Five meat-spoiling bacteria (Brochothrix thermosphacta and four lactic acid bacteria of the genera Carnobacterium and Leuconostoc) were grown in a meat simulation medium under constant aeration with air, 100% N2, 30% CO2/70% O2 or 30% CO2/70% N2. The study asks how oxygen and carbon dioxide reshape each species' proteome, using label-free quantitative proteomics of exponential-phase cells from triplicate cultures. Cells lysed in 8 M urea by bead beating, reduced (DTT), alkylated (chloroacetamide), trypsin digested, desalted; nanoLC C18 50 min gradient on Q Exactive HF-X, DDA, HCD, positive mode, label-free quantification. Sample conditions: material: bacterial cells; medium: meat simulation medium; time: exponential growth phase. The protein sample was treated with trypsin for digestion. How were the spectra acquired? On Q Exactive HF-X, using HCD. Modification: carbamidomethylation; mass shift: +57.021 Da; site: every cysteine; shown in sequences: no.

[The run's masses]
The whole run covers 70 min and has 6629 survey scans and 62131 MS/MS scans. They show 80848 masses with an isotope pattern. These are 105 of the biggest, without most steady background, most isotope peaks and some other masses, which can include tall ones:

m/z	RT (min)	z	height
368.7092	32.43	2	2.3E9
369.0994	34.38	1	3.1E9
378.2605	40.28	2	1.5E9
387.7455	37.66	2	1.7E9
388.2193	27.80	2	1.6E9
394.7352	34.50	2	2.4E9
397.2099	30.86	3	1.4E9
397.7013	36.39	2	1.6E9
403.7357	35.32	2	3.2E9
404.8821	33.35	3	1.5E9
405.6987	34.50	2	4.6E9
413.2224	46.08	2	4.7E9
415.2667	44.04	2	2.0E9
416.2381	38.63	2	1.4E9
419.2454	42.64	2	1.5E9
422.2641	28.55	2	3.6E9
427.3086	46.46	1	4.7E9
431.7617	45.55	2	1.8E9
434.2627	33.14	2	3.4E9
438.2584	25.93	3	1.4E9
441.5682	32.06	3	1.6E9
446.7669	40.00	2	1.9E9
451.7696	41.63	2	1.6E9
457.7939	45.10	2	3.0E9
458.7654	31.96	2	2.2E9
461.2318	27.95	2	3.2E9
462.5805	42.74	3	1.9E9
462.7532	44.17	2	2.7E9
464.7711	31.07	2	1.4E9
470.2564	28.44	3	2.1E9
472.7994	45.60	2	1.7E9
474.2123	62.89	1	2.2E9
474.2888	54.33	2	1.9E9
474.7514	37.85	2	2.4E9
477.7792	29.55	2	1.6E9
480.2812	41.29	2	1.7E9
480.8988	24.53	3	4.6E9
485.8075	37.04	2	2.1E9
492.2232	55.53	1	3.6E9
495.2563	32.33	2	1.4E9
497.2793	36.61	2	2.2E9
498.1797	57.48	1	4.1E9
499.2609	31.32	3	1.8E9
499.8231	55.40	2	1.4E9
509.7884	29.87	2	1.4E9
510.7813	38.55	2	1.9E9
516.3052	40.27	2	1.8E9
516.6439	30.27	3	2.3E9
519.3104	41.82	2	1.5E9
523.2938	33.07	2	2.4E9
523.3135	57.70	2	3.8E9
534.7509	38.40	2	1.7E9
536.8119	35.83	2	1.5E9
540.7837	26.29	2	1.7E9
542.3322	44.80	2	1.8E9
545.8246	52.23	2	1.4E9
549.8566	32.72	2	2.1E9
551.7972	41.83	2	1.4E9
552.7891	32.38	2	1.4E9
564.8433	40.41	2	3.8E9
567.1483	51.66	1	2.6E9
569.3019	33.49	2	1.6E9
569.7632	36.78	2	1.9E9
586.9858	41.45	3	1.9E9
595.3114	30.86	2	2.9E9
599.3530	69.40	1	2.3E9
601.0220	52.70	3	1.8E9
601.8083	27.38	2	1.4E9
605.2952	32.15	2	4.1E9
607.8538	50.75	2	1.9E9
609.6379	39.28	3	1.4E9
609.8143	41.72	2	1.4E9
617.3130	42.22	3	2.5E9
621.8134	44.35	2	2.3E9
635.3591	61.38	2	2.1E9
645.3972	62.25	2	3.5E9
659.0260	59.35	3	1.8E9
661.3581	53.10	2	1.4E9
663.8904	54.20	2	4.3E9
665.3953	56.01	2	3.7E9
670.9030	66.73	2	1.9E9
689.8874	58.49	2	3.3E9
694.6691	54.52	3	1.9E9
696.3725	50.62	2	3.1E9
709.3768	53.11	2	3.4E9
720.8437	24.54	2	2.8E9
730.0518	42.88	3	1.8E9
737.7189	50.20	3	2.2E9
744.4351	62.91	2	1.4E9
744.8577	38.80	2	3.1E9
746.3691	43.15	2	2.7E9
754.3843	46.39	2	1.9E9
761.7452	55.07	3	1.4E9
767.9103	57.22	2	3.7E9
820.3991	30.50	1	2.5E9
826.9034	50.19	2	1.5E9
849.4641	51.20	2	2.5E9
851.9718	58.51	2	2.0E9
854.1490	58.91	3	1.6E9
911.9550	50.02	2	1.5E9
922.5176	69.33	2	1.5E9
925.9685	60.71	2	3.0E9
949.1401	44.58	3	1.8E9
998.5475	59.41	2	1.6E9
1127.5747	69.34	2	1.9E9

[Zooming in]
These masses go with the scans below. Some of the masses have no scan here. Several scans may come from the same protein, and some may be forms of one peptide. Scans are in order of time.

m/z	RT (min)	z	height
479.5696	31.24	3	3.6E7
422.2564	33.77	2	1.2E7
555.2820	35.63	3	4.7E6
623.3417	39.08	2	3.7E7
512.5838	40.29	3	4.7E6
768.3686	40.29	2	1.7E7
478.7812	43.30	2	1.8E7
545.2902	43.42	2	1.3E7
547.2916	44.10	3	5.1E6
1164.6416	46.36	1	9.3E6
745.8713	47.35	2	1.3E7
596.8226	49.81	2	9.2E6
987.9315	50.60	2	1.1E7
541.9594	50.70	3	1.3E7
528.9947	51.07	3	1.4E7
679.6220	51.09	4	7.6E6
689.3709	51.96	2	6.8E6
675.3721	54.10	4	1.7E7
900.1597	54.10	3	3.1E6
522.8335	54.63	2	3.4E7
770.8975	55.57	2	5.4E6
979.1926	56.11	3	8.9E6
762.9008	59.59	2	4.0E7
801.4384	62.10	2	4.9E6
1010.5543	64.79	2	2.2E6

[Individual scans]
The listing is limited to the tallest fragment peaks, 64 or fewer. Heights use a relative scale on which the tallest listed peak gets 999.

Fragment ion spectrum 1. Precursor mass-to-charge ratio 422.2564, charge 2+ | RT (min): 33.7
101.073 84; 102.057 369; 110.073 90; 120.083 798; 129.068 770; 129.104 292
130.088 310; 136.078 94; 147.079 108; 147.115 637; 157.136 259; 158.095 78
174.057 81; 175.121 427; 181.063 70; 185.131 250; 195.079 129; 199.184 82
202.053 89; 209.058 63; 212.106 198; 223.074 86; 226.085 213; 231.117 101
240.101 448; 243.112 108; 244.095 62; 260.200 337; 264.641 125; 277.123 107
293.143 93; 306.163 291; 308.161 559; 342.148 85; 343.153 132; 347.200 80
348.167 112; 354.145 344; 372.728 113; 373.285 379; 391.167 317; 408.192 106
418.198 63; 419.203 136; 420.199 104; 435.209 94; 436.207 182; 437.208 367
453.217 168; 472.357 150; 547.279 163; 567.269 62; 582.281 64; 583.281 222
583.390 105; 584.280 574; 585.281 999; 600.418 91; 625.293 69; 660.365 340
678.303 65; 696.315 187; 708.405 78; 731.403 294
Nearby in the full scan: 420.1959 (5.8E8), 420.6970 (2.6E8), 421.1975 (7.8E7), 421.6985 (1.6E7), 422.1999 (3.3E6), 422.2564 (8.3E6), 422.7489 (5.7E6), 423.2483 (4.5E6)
Marked peaks:
m/z 101.073: imm Q
m/z 102.057: a1
m/z 129.104: y1-H2O
m/z 130.088: y1-NH3
m/z 147.115: y1
m/z 226.085: b2-H2O
m/z 244.095: b2
m/z 260.200: y2
m/z 354.145: b3-H2O
m/z 373.285: y3
m/z 453.217: b4-H2O
m/z 472.357: y4
m/z 583.390: y5-NH3
m/z 600.418: y5
Sequence: ENQVLIK (very high)
Protein: NADP-dependent oxidoreductase (RAK27_14300, A0AAW9JYY9)
Apparently also in the isolation window: IALAEAEK, 2+, precursor 422.75. Ions: b2 185.131, y3 347.200, y5 547.279, y6 660.365, y7 731.403

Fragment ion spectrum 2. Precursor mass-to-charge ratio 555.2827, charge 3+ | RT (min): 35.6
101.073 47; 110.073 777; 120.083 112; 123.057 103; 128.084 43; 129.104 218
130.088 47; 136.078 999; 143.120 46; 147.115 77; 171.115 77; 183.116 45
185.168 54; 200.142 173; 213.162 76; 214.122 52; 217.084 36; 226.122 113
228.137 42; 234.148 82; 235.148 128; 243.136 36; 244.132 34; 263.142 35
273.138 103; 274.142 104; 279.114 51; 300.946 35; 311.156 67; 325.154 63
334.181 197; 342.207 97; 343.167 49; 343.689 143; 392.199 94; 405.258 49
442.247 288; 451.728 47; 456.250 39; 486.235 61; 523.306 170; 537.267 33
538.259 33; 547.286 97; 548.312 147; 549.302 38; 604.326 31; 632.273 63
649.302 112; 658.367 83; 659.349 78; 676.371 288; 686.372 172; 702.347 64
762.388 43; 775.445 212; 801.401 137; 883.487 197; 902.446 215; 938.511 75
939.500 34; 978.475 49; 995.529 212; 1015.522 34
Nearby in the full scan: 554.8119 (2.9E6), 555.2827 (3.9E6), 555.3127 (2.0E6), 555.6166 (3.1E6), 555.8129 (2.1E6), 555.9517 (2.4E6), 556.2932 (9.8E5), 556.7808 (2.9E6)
Marked peaks:
m/z 101.073: imm Q
m/z 129.104: y1-H2O
m/z 130.088: y1-NH3
m/z 136.078: imm Y
m/z 147.115: y1
m/z 226.122: b2-H2O
m/z 244.132: b2
m/z 325.154: b5(2+)
m/z 343.689: y5(2+)
m/z 392.199: y6-H2O(2+)
m/z 451.728: y7(2+)
m/z 486.235: b4
m/z 523.306: y4
m/z 632.273: b5-NH3
m/z 649.302: b5
m/z 686.372: y5
m/z 702.347: y11-NH3(2+)
m/z 762.388: b6
m/z 801.401: y6
m/z 902.446: y7
m/z 978.475: b8
m/z 1015.522: y8
Sequence: DKQNYLTDYGYRK (very high)
Protein: GTPase Era (era, A0AAW9JWF4)
Apparently also in the isolation window: LGYVQSNISK, 2+, precursor 554.81. Ions: b2 171.115, y2 234.148, b3 334.181, y5 548.312, y6 676.371, y7 775.445, y8 938.511, y9 995.529

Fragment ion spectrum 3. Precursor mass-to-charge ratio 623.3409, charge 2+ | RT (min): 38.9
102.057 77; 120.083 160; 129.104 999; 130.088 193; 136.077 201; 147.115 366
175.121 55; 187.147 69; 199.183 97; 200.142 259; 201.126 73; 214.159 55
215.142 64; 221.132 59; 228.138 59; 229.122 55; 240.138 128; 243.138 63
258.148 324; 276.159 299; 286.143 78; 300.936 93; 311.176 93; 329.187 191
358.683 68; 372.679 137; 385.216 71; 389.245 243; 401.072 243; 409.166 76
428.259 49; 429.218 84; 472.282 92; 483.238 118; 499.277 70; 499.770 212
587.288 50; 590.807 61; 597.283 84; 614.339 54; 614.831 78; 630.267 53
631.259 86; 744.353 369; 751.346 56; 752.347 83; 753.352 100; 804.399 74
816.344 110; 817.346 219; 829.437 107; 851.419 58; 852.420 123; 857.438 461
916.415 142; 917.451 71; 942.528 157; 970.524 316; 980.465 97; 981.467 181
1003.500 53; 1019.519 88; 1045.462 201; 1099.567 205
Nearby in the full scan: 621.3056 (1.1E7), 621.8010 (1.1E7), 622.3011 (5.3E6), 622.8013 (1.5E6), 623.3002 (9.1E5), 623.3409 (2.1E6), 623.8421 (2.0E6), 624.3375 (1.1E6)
Marked peaks:
m/z 102.057: imm E
m/z 120.083: imm F
m/z 129.104: y1-H2O
m/z 130.088: y1-NH3
m/z 147.115: y1
m/z 258.148: y2-H2O
m/z 276.159: y2
m/z 372.679: b7(2+)
m/z 389.245: y3
m/z 429.218: b8(2+)
m/z 483.238: b5
m/z 597.283: b6
m/z 614.339: precursor-H2O(2+)
m/z 614.831: precursor-NH3(2+)
m/z 744.353: b7
m/z 829.437: a8
m/z 857.438: b8
m/z 942.528: a9
m/z 970.524: b9
m/z 1099.567: b10
Sequence: RGPGDNFIIEK (very high)
Protein: GTPase Era (era, A0AAW9JWF4)

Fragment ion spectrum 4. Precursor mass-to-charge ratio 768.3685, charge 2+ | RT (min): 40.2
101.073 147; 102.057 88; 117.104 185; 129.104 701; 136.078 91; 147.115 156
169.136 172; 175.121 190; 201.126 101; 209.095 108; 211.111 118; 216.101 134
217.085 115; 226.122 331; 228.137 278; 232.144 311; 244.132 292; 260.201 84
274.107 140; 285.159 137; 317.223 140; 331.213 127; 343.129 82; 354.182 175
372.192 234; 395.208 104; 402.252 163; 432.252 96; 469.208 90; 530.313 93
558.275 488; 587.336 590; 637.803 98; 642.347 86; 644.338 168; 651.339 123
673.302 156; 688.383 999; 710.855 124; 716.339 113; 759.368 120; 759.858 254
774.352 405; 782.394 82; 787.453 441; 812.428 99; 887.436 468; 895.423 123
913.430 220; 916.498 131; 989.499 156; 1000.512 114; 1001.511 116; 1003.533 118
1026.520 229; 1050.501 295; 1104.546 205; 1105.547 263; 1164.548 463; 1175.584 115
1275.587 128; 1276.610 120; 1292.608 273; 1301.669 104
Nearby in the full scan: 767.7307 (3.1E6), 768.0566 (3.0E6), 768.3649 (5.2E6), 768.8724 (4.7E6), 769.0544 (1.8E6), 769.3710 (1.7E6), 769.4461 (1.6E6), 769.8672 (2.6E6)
Relative to scan 2, the neutral mass is about 128.10 Da lighter. Shared peaks include that scan's b2. Moved by the same mass: scan 2's y4 to 395.208 (y3 here), y5 to 558.275 (y4 here), y6 to 673.302 (y5 here), y7 to 774.352 (y6 here), y8 to 887.436 (y7 here).
Marked peaks:
m/z 101.073: imm Q
m/z 136.078: imm Y
m/z 175.121: y1
m/z 226.122: b2-H2O
m/z 244.132: b2
m/z 354.182: b3-H2O
m/z 372.192: b3
m/z 395.208: y3
m/z 469.208: b4-NH3
m/z 558.275: y4
m/z 637.803: y10-H2O(2+)
m/z 673.302: y5
m/z 710.855: y11(2+)
m/z 759.368: precursor-H2O(2+)
m/z 759.858: precursor-NH3(2+)
m/z 774.352: y6
m/z 887.436: y7
m/z 1050.501: y8
m/z 1164.548: y9
m/z 1275.587: y10-NH3
m/z 1292.608: y10
Sequence: DKQNYLTDYGYR (very high)
Protein: GTPase Era (era, A0AAW9JWF4)

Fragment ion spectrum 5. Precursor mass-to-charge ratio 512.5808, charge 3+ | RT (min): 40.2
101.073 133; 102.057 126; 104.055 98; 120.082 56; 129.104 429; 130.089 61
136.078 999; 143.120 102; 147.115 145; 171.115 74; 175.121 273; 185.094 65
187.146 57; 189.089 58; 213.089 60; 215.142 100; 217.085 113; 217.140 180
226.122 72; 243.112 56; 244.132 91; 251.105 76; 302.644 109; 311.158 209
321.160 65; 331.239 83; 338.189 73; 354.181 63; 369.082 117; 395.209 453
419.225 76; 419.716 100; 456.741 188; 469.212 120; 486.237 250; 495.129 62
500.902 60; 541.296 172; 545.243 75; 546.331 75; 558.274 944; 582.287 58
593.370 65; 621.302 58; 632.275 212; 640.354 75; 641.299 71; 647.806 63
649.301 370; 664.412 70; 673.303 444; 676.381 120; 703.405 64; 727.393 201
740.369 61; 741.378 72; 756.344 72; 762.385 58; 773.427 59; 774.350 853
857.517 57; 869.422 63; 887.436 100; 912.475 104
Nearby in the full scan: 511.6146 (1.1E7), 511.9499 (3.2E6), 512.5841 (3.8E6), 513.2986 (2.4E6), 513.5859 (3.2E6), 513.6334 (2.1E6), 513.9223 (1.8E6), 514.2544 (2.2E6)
Same neutral mass as scan 4, at another charge and at about the same time. Recurring here: that scan's b2, y1, y3, y4, y5, y6 and y7.
Marked peaks:
m/z 101.073: imm Q
m/z 136.078: imm Y
m/z 175.121: y1
m/z 187.146: internal LT-CO
m/z 189.089: internal TD-CO
m/z 215.142: internal LT
m/z 217.085: internal TD
m/z 226.122: b2-H2O
m/z 243.112: internal QN
m/z 244.132: b2
m/z 321.160: y2-NH3
m/z 338.189: y2
m/z 354.181: b3-H2O
m/z 395.209: y3
m/z 469.212: b4-NH3
m/z 486.237: b4
m/z 558.274: y4
m/z 632.275: b5-NH3
m/z 649.301: b5
m/z 673.303: y5
m/z 756.344: y6-H2O
m/z 762.385: b6
m/z 774.350: y6
m/z 869.422: y7-H2O
m/z 887.436: y7
Sequence: DKQNYLTDYGYR (very high)
Protein: GTPase Era (era, A0AAW9JWF4)

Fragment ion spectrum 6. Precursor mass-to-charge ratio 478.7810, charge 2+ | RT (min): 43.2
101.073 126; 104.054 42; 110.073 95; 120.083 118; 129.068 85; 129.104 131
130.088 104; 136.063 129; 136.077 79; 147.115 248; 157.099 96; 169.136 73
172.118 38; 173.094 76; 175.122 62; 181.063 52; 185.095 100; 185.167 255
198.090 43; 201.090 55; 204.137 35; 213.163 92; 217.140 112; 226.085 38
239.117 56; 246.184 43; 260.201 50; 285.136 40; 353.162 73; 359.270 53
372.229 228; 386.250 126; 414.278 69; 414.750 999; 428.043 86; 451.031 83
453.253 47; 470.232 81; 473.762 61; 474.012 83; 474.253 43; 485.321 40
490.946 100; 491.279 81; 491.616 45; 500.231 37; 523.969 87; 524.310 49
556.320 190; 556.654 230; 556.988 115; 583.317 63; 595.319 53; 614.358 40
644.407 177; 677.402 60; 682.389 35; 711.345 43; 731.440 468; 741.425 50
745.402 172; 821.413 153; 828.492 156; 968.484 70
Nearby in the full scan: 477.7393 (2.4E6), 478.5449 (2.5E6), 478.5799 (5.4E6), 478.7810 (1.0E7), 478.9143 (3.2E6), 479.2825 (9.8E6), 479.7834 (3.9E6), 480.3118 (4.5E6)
Marked peaks:
m/z 101.073: a2
m/z 129.068: b2
m/z 129.104: y1-H2O
m/z 130.088: y1-NH3
m/z 147.115: y1
m/z 246.184: y2
m/z 359.270: y3
m/z 414.750: y8(2+)
m/z 470.232: internal PSGLD
m/z 583.317: internal PSGLDL
m/z 644.407: y6
m/z 731.440: y7
m/z 828.492: y8
Sequence: GAPSGLDLVK (very high)
Protein: NADP-dependent oxidoreductase (RAK27_14300, A0AAW9JYY9)

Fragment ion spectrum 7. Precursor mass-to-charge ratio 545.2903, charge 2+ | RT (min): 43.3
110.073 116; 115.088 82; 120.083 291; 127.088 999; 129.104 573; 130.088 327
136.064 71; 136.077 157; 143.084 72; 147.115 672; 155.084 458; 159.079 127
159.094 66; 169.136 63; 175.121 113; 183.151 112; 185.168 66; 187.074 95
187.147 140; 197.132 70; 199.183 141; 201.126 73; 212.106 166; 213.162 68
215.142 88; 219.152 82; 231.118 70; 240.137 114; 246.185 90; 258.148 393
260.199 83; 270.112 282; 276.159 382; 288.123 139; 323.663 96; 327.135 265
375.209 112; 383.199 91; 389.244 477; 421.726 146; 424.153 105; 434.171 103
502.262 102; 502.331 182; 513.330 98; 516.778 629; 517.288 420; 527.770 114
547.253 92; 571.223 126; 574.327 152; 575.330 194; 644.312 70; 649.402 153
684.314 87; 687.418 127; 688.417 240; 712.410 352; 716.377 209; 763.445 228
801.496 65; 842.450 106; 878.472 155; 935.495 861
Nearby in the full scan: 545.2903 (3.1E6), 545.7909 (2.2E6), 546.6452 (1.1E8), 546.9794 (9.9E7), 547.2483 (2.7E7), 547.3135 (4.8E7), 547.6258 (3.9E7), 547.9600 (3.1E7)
Compared with scan 3, the neutral mass is about 156.10 Da lighter. Recurring here: scan 3's y1, y2 and y3. Shifted by that mass: that scan's b5 to 327.135 (b4 here).
Marked peaks:
m/z 120.083: imm F
m/z 127.088: a2
m/z 129.104: y1-H2O
m/z 130.088: y1-NH3
m/z 147.115: y1
m/z 155.084: b2
m/z 212.106: b3
m/z 258.148: y2-H2O
m/z 270.112: internal PGD
m/z 276.159: y2
m/z 327.135: b4
m/z 375.209: internal NFI
m/z 389.244: y3
m/z 424.153: b5-NH3
m/z 434.171: internal GDNF
m/z 502.331: y4
m/z 516.778: y9(2+)
m/z 571.223: b6-NH3
m/z 644.312: internal PGDNFI
m/z 649.402: y5
m/z 684.314: b7-NH3
m/z 763.445: y6
m/z 878.472: y7
m/z 935.495: y8
Sequence: GPGDNFIIEK (very high)
Protein: GTPase Era (era, A0AAW9JWF4)

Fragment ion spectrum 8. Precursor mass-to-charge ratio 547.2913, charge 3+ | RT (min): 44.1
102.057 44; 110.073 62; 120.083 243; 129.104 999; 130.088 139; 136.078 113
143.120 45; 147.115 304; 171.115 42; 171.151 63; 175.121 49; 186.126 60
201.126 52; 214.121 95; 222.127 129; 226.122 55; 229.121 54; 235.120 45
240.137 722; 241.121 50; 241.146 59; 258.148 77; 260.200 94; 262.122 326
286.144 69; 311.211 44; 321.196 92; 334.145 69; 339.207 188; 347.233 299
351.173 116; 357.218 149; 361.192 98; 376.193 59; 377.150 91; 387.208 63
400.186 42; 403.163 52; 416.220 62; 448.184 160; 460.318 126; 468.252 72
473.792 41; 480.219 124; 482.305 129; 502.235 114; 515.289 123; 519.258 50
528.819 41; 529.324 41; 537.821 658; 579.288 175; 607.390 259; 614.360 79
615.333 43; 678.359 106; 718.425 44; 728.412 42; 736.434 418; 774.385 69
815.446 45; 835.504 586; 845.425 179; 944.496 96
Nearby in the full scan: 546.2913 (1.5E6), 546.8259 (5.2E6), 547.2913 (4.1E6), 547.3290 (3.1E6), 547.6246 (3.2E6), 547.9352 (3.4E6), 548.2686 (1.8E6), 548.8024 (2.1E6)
Marked peaks:
m/z 102.057: a1
m/z 110.073: imm H
m/z 129.104: y1-H2O
m/z 130.088: y1-NH3
m/z 147.115: y1
m/z 334.145: y3-NH3
m/z 351.173: y3
m/z 416.220: y8-NH3(2+)
m/z 480.219: y4
m/z 515.289: y5-CH4SO
m/z 579.288: y5
m/z 614.360: y6-CH4SO
m/z 678.359: y6
m/z 774.385: b7-H2O
m/z 845.425: b8-H2O
m/z 944.496: b9-H2O
Sequence: EEIPHSVAVVVEGM[Oxidation]K (high)
Protein: GTPase Era (era, A0AAW9JWF4)
Apparently also in the isolation window: EKVEFISLK, 2+, precursor 546.83. Ions: b2 258.148, y2 260.200, y3 347.233, b3 357.218, y4 460.318, y5 607.390, y6 736.434, y7 835.504

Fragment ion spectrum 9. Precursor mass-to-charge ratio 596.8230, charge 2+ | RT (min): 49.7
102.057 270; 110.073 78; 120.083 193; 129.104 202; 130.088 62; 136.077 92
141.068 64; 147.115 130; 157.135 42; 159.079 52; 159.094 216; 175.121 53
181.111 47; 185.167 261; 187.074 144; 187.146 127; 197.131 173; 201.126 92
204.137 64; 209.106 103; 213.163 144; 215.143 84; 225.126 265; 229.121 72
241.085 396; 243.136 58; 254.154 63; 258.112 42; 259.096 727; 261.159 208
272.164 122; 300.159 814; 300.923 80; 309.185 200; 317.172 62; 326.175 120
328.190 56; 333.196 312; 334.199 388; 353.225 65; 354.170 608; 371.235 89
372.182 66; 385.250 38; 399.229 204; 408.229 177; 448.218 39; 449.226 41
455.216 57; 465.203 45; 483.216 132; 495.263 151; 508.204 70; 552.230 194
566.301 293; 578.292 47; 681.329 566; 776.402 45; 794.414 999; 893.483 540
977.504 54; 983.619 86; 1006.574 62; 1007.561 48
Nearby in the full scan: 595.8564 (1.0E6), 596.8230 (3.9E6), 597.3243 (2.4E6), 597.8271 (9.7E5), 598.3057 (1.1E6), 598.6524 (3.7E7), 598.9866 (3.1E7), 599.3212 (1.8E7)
Marked peaks:
m/z 120.083: imm F
m/z 129.104: y1-H2O
m/z 130.088: y1-NH3
m/z 147.115: y1
m/z 159.079: a2
m/z 185.167: internal IV-CO
m/z 187.074: b2
m/z 201.126: internal DI-CO
m/z 204.137: y2
m/z 213.163: internal IV
m/z 229.121: internal DI
m/z 261.159: y3
m/z 272.164: a3
m/z 300.159: b3
m/z 328.190: internal DIV
m/z 371.235: a4
m/z 399.229: b4
m/z 408.229: y4
m/z 495.263: y5
m/z 566.301: y6
m/z 681.329: y7
m/z 776.402: y8-H2O
m/z 794.414: y8
m/z 893.483: y9
m/z 1006.574: y10
Sequence: ADIVLDASFGGK (very high)
Protein: NADP-dependent oxidoreductase (RAK27_14300, A0AAW9JYY9)

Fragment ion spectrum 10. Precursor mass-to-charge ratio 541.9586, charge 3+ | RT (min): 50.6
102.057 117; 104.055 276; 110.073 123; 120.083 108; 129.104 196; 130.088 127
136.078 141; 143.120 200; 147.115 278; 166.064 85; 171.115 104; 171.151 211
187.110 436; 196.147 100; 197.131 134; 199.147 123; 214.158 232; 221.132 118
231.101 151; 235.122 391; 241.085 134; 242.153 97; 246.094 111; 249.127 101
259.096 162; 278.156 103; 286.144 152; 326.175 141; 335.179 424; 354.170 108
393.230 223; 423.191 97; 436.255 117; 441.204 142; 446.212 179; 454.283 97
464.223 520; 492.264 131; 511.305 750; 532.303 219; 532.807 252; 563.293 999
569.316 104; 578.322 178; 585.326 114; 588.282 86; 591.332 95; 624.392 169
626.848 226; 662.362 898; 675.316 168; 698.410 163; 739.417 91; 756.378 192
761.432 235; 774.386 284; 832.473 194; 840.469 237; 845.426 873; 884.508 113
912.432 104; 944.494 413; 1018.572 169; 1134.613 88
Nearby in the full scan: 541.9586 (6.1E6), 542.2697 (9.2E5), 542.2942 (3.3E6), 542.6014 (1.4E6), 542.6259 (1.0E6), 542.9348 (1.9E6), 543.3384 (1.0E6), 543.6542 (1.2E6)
Compared with scan 8, this peptide measures about 16.00 Da lighter. Shared peaks include scan 8's y1. Moved by the same mass: that scan's y3 to 335.179, y4 to 464.223, y5 to 563.293, y6 to 662.362.
Marked peaks:
m/z 102.057: a1
m/z 104.055: imm M
m/z 110.073: imm H
m/z 129.104: y1-H2O
m/z 130.088: y1-NH3
m/z 143.120: internal VA-CO
m/z 147.115: y1
m/z 171.115: internal VA
m/z 171.151: internal VV-CO
m/z 187.110: internal SV
m/z 199.147: internal VV
m/z 231.101: a2
m/z 235.122: internal PH
m/z 241.085: b2-H2O
m/z 259.096: b2
m/z 278.156: y2
m/z 286.144: internal VEG
m/z 335.179: y3
m/z 354.170: b3-H2O
m/z 446.212: y4-H2O
m/z 464.223: y4
m/z 492.264: internal PHSVA
m/z 563.293: y5
m/z 569.316: y11-H2O(2+)
m/z 578.322: y11(2+)
m/z 588.282: b5-H2O
m/z 591.332: internal PHSVAV
m/z 626.848: y12(2+)
m/z 662.362: y6
m/z 675.316: b6-H2O
m/z 761.432: y7
m/z 774.386: b7-H2O
m/z 832.473: y8
m/z 845.426: b8-H2O
m/z 944.494: b9-H2O
m/z 1018.572: y10
Sequence: EEIPHSVAVVVEGMK (very high)
Protein: GTPase Era (era, A0AAW9JWF4)
Apparently also in the isolation window: MNNMSYSVLMHGLK, 3+, precursor 542.27. Ions: b2 246.094, y4 454.283, y5 585.326, y6 698.410, y8 884.508, y10 1134.613

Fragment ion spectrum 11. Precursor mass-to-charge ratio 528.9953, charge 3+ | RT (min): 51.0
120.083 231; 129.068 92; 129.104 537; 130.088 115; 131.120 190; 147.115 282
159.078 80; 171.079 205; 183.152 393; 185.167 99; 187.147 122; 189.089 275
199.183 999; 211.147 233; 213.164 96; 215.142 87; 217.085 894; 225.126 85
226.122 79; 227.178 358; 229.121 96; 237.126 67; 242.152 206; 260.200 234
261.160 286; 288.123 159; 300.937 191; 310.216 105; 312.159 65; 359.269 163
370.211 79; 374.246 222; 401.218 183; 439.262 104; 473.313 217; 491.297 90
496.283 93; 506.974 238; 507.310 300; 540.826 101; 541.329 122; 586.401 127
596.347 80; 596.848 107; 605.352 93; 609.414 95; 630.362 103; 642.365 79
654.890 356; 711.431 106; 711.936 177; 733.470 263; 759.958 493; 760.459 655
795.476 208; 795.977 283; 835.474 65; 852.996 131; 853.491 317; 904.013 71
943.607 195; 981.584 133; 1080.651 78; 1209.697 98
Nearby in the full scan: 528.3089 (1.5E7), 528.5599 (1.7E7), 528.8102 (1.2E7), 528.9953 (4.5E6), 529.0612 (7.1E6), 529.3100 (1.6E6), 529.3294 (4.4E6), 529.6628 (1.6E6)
Marked peaks:
m/z 120.083: imm F
m/z 129.104: y1-H2O
m/z 130.088: y1-NH3
m/z 147.115: y1
m/z 225.126: b2-NH3
m/z 242.152: b2
m/z 261.160: y2
m/z 370.211: b7(2+)
m/z 374.246: y3
m/z 473.313: y4
m/z 491.297: y13(3+)
m/z 586.401: y5
m/z 642.365: b6
m/z 733.470: y6
m/z 835.474: b8-NH3
m/z 943.607: y8
Sequence: LQGNKTPIFLVINK (very high)
Protein: GTPase Era (era, A0AAW9JWF4)

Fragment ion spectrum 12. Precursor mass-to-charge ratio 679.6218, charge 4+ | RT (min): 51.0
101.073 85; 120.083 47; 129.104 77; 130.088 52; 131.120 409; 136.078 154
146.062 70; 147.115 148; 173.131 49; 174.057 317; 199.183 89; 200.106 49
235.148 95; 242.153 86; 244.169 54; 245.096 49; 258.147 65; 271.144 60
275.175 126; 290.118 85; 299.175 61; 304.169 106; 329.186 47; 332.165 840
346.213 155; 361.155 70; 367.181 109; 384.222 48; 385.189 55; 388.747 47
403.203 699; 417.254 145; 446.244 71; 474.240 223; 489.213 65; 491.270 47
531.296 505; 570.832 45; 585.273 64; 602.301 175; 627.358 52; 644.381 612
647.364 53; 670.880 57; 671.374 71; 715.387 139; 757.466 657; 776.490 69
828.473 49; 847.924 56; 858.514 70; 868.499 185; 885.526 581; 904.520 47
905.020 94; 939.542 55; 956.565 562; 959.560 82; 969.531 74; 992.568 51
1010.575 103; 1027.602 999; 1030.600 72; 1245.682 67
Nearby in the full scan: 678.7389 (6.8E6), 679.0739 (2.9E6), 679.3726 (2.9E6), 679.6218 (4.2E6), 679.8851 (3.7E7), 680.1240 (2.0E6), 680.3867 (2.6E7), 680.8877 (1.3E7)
Marked peaks:
m/z 101.073: imm Q
m/z 120.083: imm F
m/z 129.104: y1-H2O
m/z 130.088: y1-NH3
m/z 136.078: imm Y
m/z 147.115: y1
m/z 242.153: b2
m/z 244.169: y2
m/z 299.175: b3
m/z 388.747: y7(2+)
m/z 776.490: y7
m/z 969.531: y17(2+)
m/z 992.568: y9
Sequence: IQGIYTTPEAQM[Oxidation]IFIDTPGIHKPK at M+1 (moderate)
Protein: GTPase Era (era, A0AAW9JWF4), if the peptide is right

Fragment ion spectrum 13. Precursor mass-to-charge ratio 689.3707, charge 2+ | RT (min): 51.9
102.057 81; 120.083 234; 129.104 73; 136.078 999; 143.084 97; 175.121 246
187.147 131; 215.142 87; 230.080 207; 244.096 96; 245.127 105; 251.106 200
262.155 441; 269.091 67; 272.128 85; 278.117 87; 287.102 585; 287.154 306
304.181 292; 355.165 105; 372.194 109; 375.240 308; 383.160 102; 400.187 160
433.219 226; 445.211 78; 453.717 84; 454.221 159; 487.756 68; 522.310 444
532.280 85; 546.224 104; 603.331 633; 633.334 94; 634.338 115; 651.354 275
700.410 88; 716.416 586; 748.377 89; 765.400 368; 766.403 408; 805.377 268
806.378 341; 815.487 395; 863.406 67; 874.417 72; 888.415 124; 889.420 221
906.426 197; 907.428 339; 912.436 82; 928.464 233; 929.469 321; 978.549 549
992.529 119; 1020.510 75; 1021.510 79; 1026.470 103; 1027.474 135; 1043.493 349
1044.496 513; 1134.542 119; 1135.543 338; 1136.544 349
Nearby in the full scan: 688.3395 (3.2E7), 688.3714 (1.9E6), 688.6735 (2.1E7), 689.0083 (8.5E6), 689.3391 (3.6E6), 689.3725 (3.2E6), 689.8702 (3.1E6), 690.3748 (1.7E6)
Marked peaks:
m/z 136.078: imm Y
m/z 175.121: y1
m/z 230.080: b2
m/z 245.127: y2-NH3
m/z 262.155: y2
m/z 269.091: b3-H2O
m/z 287.102: b3
m/z 372.194: a4
m/z 383.160: b4-NH3
m/z 400.187: b4
m/z 433.219: y4
m/z 546.224: b5-NH3
m/z 603.331: y6
m/z 716.416: y7
m/z 815.487: y8
m/z 978.549: y9
Sequence: DNGLYVIGIGNSR (very high)
Protein: NADP-dependent oxidoreductase (RAK27_14300, A0AAW9JYY9)
Apparently also in the isolation window: FRPMTGDTLDYNEFISR, 3+, precursor 688.01. Ions: b2 304.181, y3 375.240, y4 522.310, b4 532.280, y5 651.354, y6 765.400, b7 805.377, b8 906.426, y7 928.464, y8 1043.493, b10 1134.542

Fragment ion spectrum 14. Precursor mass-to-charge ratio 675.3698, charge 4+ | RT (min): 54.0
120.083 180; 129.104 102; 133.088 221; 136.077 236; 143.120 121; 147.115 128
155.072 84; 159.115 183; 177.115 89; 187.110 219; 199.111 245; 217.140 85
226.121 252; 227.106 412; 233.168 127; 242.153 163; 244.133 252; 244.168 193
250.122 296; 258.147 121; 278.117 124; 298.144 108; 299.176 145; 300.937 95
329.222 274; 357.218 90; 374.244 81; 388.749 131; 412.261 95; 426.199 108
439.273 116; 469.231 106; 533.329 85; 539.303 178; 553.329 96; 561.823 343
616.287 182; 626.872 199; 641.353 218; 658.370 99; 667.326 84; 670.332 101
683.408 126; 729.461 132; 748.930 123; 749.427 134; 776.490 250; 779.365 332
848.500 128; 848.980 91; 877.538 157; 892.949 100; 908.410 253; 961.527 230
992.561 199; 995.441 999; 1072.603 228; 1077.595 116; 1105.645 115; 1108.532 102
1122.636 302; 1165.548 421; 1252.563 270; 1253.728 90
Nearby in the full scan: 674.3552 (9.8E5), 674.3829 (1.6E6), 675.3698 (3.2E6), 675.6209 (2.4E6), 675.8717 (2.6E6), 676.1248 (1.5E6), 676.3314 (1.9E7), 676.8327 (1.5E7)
Marked peaks:
m/z 120.083: imm F
m/z 129.104: y1-H2O
m/z 136.077: imm Y
m/z 147.115: y1
m/z 242.153: b2
m/z 244.168: y2
m/z 298.144: internal PEA
m/z 299.176: b3
m/z 388.749: y7(2+)
m/z 412.261: b4
m/z 439.273: y8(2+)
m/z 533.329: internal PGIHK
m/z 553.329: y10(2+)
m/z 641.353: y17(3+)
m/z 658.370: b6-H2O
m/z 670.332: internal PEAQMI
m/z 683.408: y12(2+)
m/z 748.930: y13(2+)
m/z 749.427: y13(2+) isotope
m/z 776.490: y7
m/z 877.538: y8
m/z 961.527: y17(2+)
m/z 992.561: y9
m/z 1105.645: y10
Sequence: IQGIYTTPEAQMIFIDTPGIHKPK (very high)
Protein: GTPase Era (era, A0AAW9JWF4)

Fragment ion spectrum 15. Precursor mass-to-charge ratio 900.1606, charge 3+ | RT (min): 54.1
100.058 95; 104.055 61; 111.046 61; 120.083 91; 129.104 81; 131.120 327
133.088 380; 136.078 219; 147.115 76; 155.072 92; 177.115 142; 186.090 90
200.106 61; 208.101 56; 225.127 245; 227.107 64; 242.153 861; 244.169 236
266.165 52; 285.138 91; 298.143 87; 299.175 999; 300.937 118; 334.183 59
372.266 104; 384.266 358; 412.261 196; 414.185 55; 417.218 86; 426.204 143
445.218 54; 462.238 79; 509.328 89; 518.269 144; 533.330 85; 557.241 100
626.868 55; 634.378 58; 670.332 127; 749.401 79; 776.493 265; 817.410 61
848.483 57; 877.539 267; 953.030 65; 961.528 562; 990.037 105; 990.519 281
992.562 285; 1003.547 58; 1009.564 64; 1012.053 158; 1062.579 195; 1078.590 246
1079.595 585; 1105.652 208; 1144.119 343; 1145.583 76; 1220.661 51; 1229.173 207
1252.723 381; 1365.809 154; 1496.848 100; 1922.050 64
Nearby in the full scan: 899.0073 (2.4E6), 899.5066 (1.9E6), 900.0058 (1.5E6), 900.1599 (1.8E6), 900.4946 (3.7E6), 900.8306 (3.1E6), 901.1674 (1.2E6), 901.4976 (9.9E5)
Same neutral mass as scan 14, in a different charge state and at about the same time. Recurring here: that scan's b4, y1, y2, y7, y8, y9, y10 and y17(2+).
Marked peaks:
m/z 104.055: imm M
m/z 120.083: imm F
m/z 129.104: y1-H2O
m/z 136.078: imm Y
m/z 147.115: y1
m/z 186.090: internal QG
m/z 200.106: internal AQ
m/z 225.127: b2-NH3
m/z 227.107: internal PE
m/z 242.153: b2
m/z 244.169: y2
m/z 266.165: internal HK
m/z 298.143: internal PEA
m/z 299.175: b3
m/z 334.183: internal GIY
m/z 372.266: y3
m/z 384.266: a4
m/z 412.261: b4
m/z 426.204: internal PEAQ
m/z 462.238: internal QGIY
m/z 509.328: y4
m/z 533.330: internal PGIHK
m/z 626.868: y11(2+)
m/z 670.332: internal PEAQMI
m/z 776.493: y7
m/z 848.483: y15(2+)
m/z 877.539: y8
m/z 961.528: y17(2+)
m/z 992.562: y9
m/z 1003.547: y18-NH3(2+)
m/z 1012.053: y18(2+)
m/z 1062.579: y19(2+)
m/z 1105.652: y10
m/z 1144.119: y20(2+)
m/z 1220.661: y22-NH3(2+)
m/z 1229.173: y22(2+)
m/z 1252.723: y11
m/z 1365.809: y12
m/z 1496.848: y13
m/z 1922.050: y17
Sequence: IQGIYTTPEAQMIFIDTPGIHKPK (very high)
Protein: GTPase Era (era, A0AAW9JWF4)

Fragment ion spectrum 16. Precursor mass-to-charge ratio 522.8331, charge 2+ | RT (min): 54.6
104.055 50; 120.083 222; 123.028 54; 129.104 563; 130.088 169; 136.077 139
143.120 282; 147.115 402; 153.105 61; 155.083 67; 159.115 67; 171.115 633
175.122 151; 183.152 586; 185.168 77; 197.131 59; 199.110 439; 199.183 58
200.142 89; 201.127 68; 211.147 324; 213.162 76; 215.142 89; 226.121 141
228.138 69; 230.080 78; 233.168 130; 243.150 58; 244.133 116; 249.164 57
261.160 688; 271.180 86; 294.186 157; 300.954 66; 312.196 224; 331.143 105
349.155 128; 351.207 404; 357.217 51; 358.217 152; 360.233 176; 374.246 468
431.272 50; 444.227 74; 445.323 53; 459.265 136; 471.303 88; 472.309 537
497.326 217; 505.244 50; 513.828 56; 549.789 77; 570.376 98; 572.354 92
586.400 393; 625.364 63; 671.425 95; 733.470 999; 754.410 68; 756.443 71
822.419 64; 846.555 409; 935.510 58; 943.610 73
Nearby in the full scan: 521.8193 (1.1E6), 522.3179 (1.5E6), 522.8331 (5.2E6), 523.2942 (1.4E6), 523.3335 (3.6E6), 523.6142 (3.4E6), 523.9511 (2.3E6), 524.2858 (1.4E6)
Relative to scan 11, the neutral mass is about 540.31 Da lighter. Recurring here: that scan's y1, y2, y3, y5, y6 and y8.
Marked peaks:
m/z 120.083: imm F
m/z 129.104: y1-H2O
m/z 130.088: y1-NH3
m/z 147.115: y1
m/z 171.115: a2
m/z 183.152: internal PI-CO
m/z 185.168: internal LV-CO
m/z 199.110: b2
m/z 200.142: internal IN-CO
m/z 211.147: internal PI
m/z 213.162: internal LV
m/z 228.138: internal IN
m/z 243.150: y2-H2O
m/z 244.133: y2-NH3
m/z 261.160: y2
m/z 294.186: b3-H2O
m/z 312.196: b3
m/z 357.217: y3-NH3
m/z 358.217: internal PIF
m/z 360.233: internal FLV
m/z 374.246: y3
m/z 431.272: a4
m/z 459.265: b4
m/z 471.303: internal PIFL
m/z 472.309: y8(2+)
m/z 513.828: precursor-H2O(2+)
m/z 570.376: internal PIFLV
m/z 572.354: b5
m/z 586.400: y5
m/z 671.425: b6
m/z 733.470: y6
m/z 846.555: y7
m/z 943.610: y8
Sequence: TPIFLVINK (very high)
Protein: GTPase Era (era, A0AAW9JWF4)

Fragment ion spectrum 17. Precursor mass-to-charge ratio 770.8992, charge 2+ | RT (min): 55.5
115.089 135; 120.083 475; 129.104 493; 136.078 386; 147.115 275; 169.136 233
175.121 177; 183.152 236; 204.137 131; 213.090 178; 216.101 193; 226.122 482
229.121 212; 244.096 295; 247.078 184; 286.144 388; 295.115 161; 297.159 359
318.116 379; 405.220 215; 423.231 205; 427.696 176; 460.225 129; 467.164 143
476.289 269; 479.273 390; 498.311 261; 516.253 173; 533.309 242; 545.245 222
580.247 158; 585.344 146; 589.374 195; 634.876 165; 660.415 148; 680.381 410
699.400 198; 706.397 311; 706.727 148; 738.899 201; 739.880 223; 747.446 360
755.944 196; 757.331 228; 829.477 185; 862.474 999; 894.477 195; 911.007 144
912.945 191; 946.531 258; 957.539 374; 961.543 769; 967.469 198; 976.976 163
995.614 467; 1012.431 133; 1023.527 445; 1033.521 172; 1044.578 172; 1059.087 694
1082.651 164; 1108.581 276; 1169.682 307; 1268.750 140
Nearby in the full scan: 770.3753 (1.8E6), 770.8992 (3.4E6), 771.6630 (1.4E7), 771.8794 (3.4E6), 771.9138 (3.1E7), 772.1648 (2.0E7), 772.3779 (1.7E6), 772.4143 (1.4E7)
Marked peaks:
m/z 120.083: imm F
m/z 175.121: y1
m/z 286.144: b3
m/z 423.231: y8-NH3(2+)
m/z 467.164: internal GDFM[Oxidation]
m/z 476.289: y4
m/z 516.253: b5-CH4SO
m/z 580.247: b5
m/z 589.374: y5
m/z 660.415: y6
m/z 738.899: precursor-CH4SO(2+)
m/z 747.446: y7
m/z 862.474: y8
m/z 961.543: y9
m/z 1044.578: y10-CH4SO
m/z 1108.581: y10
Sequence: LGDFM[Oxidation]VDSALSTLR (very high)
Protein: GTPase Era (era, A0AAW9JWF4)
Apparently also in the isolation window: MDAINPDPIPQAYFLEVSSPGAERPLKK, 4+, precursor 771.66. Ions: y1 147.115, b2 247.078, b3 318.116, b5 545.245, b7 757.331, b9 967.469, y9 995.614, y10 1082.651, y11 1169.682, y12 1268.750

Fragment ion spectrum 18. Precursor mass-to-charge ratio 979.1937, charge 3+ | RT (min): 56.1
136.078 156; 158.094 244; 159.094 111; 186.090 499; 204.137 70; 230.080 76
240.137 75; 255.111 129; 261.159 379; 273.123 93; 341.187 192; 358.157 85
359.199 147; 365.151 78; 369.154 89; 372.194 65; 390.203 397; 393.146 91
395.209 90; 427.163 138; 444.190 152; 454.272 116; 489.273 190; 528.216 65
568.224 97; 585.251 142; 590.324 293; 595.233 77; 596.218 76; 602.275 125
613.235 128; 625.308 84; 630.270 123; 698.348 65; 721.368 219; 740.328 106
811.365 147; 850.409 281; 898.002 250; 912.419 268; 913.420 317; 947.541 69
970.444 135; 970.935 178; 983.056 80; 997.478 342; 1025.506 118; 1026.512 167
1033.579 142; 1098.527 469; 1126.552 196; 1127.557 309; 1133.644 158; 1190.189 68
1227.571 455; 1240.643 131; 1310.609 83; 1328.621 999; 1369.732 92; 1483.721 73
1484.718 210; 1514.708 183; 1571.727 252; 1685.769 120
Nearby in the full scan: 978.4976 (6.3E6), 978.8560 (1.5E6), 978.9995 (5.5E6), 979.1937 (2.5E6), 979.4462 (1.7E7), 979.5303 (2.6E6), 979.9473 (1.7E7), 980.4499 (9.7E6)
Marked peaks:
m/z 136.078: imm Y
m/z 158.094: y1-NH3
m/z 230.080: b3
m/z 365.151: a4
m/z 393.146: b4
m/z 898.002: y16(2+)
m/z 947.541: y17(2+)
m/z 983.056: y18(2+)
m/z 1033.579: y19(2+)
m/z 1133.644: y21(2+)
m/z 1190.189: y22(2+)
Sequence: DGGYYLSLTAVPEAQPDKNVTIVSIQR at M+1 (high)
Protein: NADP-dependent oxidoreductase (RAK27_14300, A0AAW9JYY9)

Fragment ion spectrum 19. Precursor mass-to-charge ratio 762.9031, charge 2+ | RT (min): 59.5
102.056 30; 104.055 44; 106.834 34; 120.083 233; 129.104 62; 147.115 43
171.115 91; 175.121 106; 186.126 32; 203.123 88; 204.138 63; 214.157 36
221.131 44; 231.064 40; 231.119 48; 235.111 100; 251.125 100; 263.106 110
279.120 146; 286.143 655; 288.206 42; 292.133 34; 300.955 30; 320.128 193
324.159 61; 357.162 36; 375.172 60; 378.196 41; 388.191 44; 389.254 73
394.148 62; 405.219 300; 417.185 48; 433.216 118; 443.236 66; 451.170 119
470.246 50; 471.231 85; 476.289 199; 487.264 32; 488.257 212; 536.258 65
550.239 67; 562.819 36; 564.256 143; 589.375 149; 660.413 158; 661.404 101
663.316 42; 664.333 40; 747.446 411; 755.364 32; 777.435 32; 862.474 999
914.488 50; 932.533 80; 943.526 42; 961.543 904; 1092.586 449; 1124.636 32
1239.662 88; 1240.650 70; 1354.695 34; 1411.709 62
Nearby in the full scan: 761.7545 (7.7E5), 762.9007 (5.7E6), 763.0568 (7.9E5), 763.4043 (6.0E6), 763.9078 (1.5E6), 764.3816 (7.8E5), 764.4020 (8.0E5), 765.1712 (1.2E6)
Compared with scan 17, this peptide measures about 15.99 Da lighter. The peaks in common include that scan's b3, y1, y4, y5, y6, y7, y8 and y9. Shifted by that mass: scan 17's b5 to 564.256, y10 to 1092.586.
Marked peaks:
m/z 104.055: imm M
m/z 120.083: imm F
m/z 171.115: b2
m/z 175.121: y1
m/z 203.123: internal MV-CO
m/z 231.119: internal MV
m/z 235.111: internal DF-CO
m/z 251.125: internal FM-CO
m/z 263.106: internal DF
m/z 279.120: internal FM
m/z 286.143: b3
m/z 288.206: y2
m/z 320.128: internal GDF
m/z 389.254: y3
m/z 394.148: internal DFM
m/z 405.219: a4
m/z 433.216: b4
m/z 451.170: internal GDFM
m/z 476.289: y4
m/z 536.258: a5
m/z 564.256: b5
m/z 589.375: y5
m/z 660.413: y6
m/z 747.446: y7
m/z 862.474: y8
m/z 943.526: y9-H2O
m/z 961.543: y9
m/z 1092.586: y10
m/z 1239.662: y11
m/z 1354.695: y12
m/z 1411.709: y13
Sequence: LGDFMVDSALSTLR (very high)
Protein: GTPase Era (era, A0AAW9JWF4)

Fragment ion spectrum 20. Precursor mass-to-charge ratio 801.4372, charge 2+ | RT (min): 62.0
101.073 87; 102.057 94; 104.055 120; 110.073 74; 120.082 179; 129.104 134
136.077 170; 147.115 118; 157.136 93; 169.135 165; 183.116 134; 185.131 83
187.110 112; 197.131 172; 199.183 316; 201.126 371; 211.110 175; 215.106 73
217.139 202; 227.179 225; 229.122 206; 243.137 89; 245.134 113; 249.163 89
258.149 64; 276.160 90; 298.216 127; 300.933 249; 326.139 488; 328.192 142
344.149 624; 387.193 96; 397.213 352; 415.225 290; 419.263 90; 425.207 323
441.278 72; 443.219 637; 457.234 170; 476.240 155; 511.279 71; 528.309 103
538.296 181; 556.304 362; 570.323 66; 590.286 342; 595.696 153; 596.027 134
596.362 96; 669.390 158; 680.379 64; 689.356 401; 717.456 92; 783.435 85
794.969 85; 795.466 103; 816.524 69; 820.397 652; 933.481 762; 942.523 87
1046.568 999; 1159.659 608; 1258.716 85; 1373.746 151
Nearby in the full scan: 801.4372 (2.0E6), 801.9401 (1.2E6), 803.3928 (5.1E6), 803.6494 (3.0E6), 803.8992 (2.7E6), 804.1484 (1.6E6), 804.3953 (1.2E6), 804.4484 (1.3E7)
Marked peaks:
m/z 102.057: a1
m/z 104.055: imm M
m/z 129.104: y1-H2O
m/z 147.115: y1
m/z 187.110: internal VD-CO
m/z 199.183: internal II-CO
m/z 201.126: a2
m/z 211.110: b2-H2O
m/z 215.106: internal VD
m/z 217.139: internal LM-CO
m/z 227.179: internal II
m/z 229.122: b2
m/z 245.134: internal LM
m/z 258.149: y2-H2O
m/z 276.160: y2
m/z 326.139: b3-H2O
m/z 328.192: internal DVI
m/z 344.149: b3
m/z 387.193: y3-H2O
m/z 415.225: a4
m/z 425.207: b4-H2O
m/z 441.278: internal DVII
m/z 443.219: b4
m/z 476.240: y4
m/z 528.309: a5
m/z 538.296: b5-H2O
m/z 556.304: b5
m/z 590.286: y5
m/z 669.390: b6
m/z 689.356: y6
m/z 820.397: y7
m/z 933.481: y8
m/z 1046.568: y9
m/z 1159.659: y10
m/z 1258.716: y11
m/z 1373.746: y12
Sequence: EVDVIILMVNAEEK (very high)
Protein: GTPase Era (era, A0AAW9JWF4)

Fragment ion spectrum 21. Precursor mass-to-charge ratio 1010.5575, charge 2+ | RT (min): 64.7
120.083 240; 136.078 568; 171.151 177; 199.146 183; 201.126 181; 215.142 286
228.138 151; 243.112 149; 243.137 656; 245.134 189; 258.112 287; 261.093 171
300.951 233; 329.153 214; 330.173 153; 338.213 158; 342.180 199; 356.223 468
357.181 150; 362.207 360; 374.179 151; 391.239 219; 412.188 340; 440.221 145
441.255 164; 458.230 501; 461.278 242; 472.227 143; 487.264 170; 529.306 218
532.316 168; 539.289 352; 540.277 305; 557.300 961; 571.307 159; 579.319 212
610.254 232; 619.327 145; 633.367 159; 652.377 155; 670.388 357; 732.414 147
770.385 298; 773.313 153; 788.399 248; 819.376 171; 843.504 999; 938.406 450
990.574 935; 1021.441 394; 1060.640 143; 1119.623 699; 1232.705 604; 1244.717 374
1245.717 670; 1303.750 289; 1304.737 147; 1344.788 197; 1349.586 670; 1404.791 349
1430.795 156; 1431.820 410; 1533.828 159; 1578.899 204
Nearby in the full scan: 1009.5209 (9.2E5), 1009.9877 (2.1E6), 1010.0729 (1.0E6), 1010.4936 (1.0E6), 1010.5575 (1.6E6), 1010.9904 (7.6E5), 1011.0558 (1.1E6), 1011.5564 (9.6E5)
Marked peaks:
m/z 120.083: imm F
m/z 215.142: a2
m/z 228.138: internal AVG
m/z 243.137: b2
m/z 338.213: b3-H2O
m/z 356.223: b3
m/z 362.207: y4
m/z 374.179: internal IME
m/z 461.278: y5
m/z 487.264: b4
m/z 532.316: y6
m/z 633.367: y7
m/z 652.377: y13(2+)
m/z 770.385: b7-H2O
m/z 788.399: b7
m/z 843.504: y9
m/z 990.574: y10
m/z 1119.623: y11
m/z 1232.705: y12
m/z 1303.750: y13
m/z 1404.791: y14
m/z 1533.828: y15
Sequence: EIIMETALEFPLTAVGASK (high)
Protein: NADP-dependent oxidoreductase (RAK27_14300, A0AAW9JYY9)

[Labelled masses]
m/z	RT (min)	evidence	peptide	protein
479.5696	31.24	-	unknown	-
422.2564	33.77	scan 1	ENQVLIK	NADP-dependent oxidoreductase (A0AAW9JYY9)
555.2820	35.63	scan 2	DKQNYLTDYGYRK	era
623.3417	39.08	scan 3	RGPGDNFIIEK	era
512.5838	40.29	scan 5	DKQNYLTDYGYR	era
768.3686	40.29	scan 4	DKQNYLTDYGYR	era
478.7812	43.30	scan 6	GAPSGLDLVK	NADP-dependent oxidoreductase (A0AAW9JYY9)
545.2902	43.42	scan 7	GPGDNFIIEK	era
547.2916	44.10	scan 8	EEIPHSVAVVVEGM[Oxidation]K	era
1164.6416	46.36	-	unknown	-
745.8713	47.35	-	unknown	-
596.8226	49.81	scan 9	ADIVLDASFGGK	NADP-dependent oxidoreductase (A0AAW9JYY9)
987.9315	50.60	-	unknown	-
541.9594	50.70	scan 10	EEIPHSVAVVVEGMK	era
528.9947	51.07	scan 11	LQGNKTPIFLVINK	era
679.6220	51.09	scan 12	IQGIYTTPEAQM[Oxidation]IFIDTPGIHKPK at M+1 (uncertain)	era, if the peptide is right
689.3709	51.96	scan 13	DNGLYVIGIGNSR	NADP-dependent oxidoreductase (A0AAW9JYY9)
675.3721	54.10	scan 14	IQGIYTTPEAQMIFIDTPGIHKPK	era
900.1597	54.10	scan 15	IQGIYTTPEAQMIFIDTPGIHKPK	era
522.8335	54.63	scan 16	TPIFLVINK	era
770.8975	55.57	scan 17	LGDFM[Oxidation]VDSALSTLR	era
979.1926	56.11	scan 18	DGGYYLSLTAVPEAQPDKNVTIVSIQR at M+1	NADP-dependent oxidoreductase (A0AAW9JYY9)
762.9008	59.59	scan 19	LGDFMVDSALSTLR	era
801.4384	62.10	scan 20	EVDVIILMVNAEEK	era
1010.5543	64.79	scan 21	EIIMETALEFPLTAVGASK	NADP-dependent oxidoreductase (A0AAW9JYY9)

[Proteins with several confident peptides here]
- Scans 1, 6, 9, 13, 18 and 21: 6 peptides of NADP-dependent oxidoreductase (RAK27_14300, A0AAW9JYY9). These scans cover residues 28-34, 165-177, 206-254 and 275-293 of its 314 residues.
- Scans 2, 3, 4, 5, 7, 8, 10, 11, 14, 15, 16, 17, 19 and 20: 10 peptides of GTPase Era (era, A0AAW9JWF4). These scans cover residues 45-68, 71-123, 205-219 and 284-296 of its 299 residues. Scan 12 may belong here too.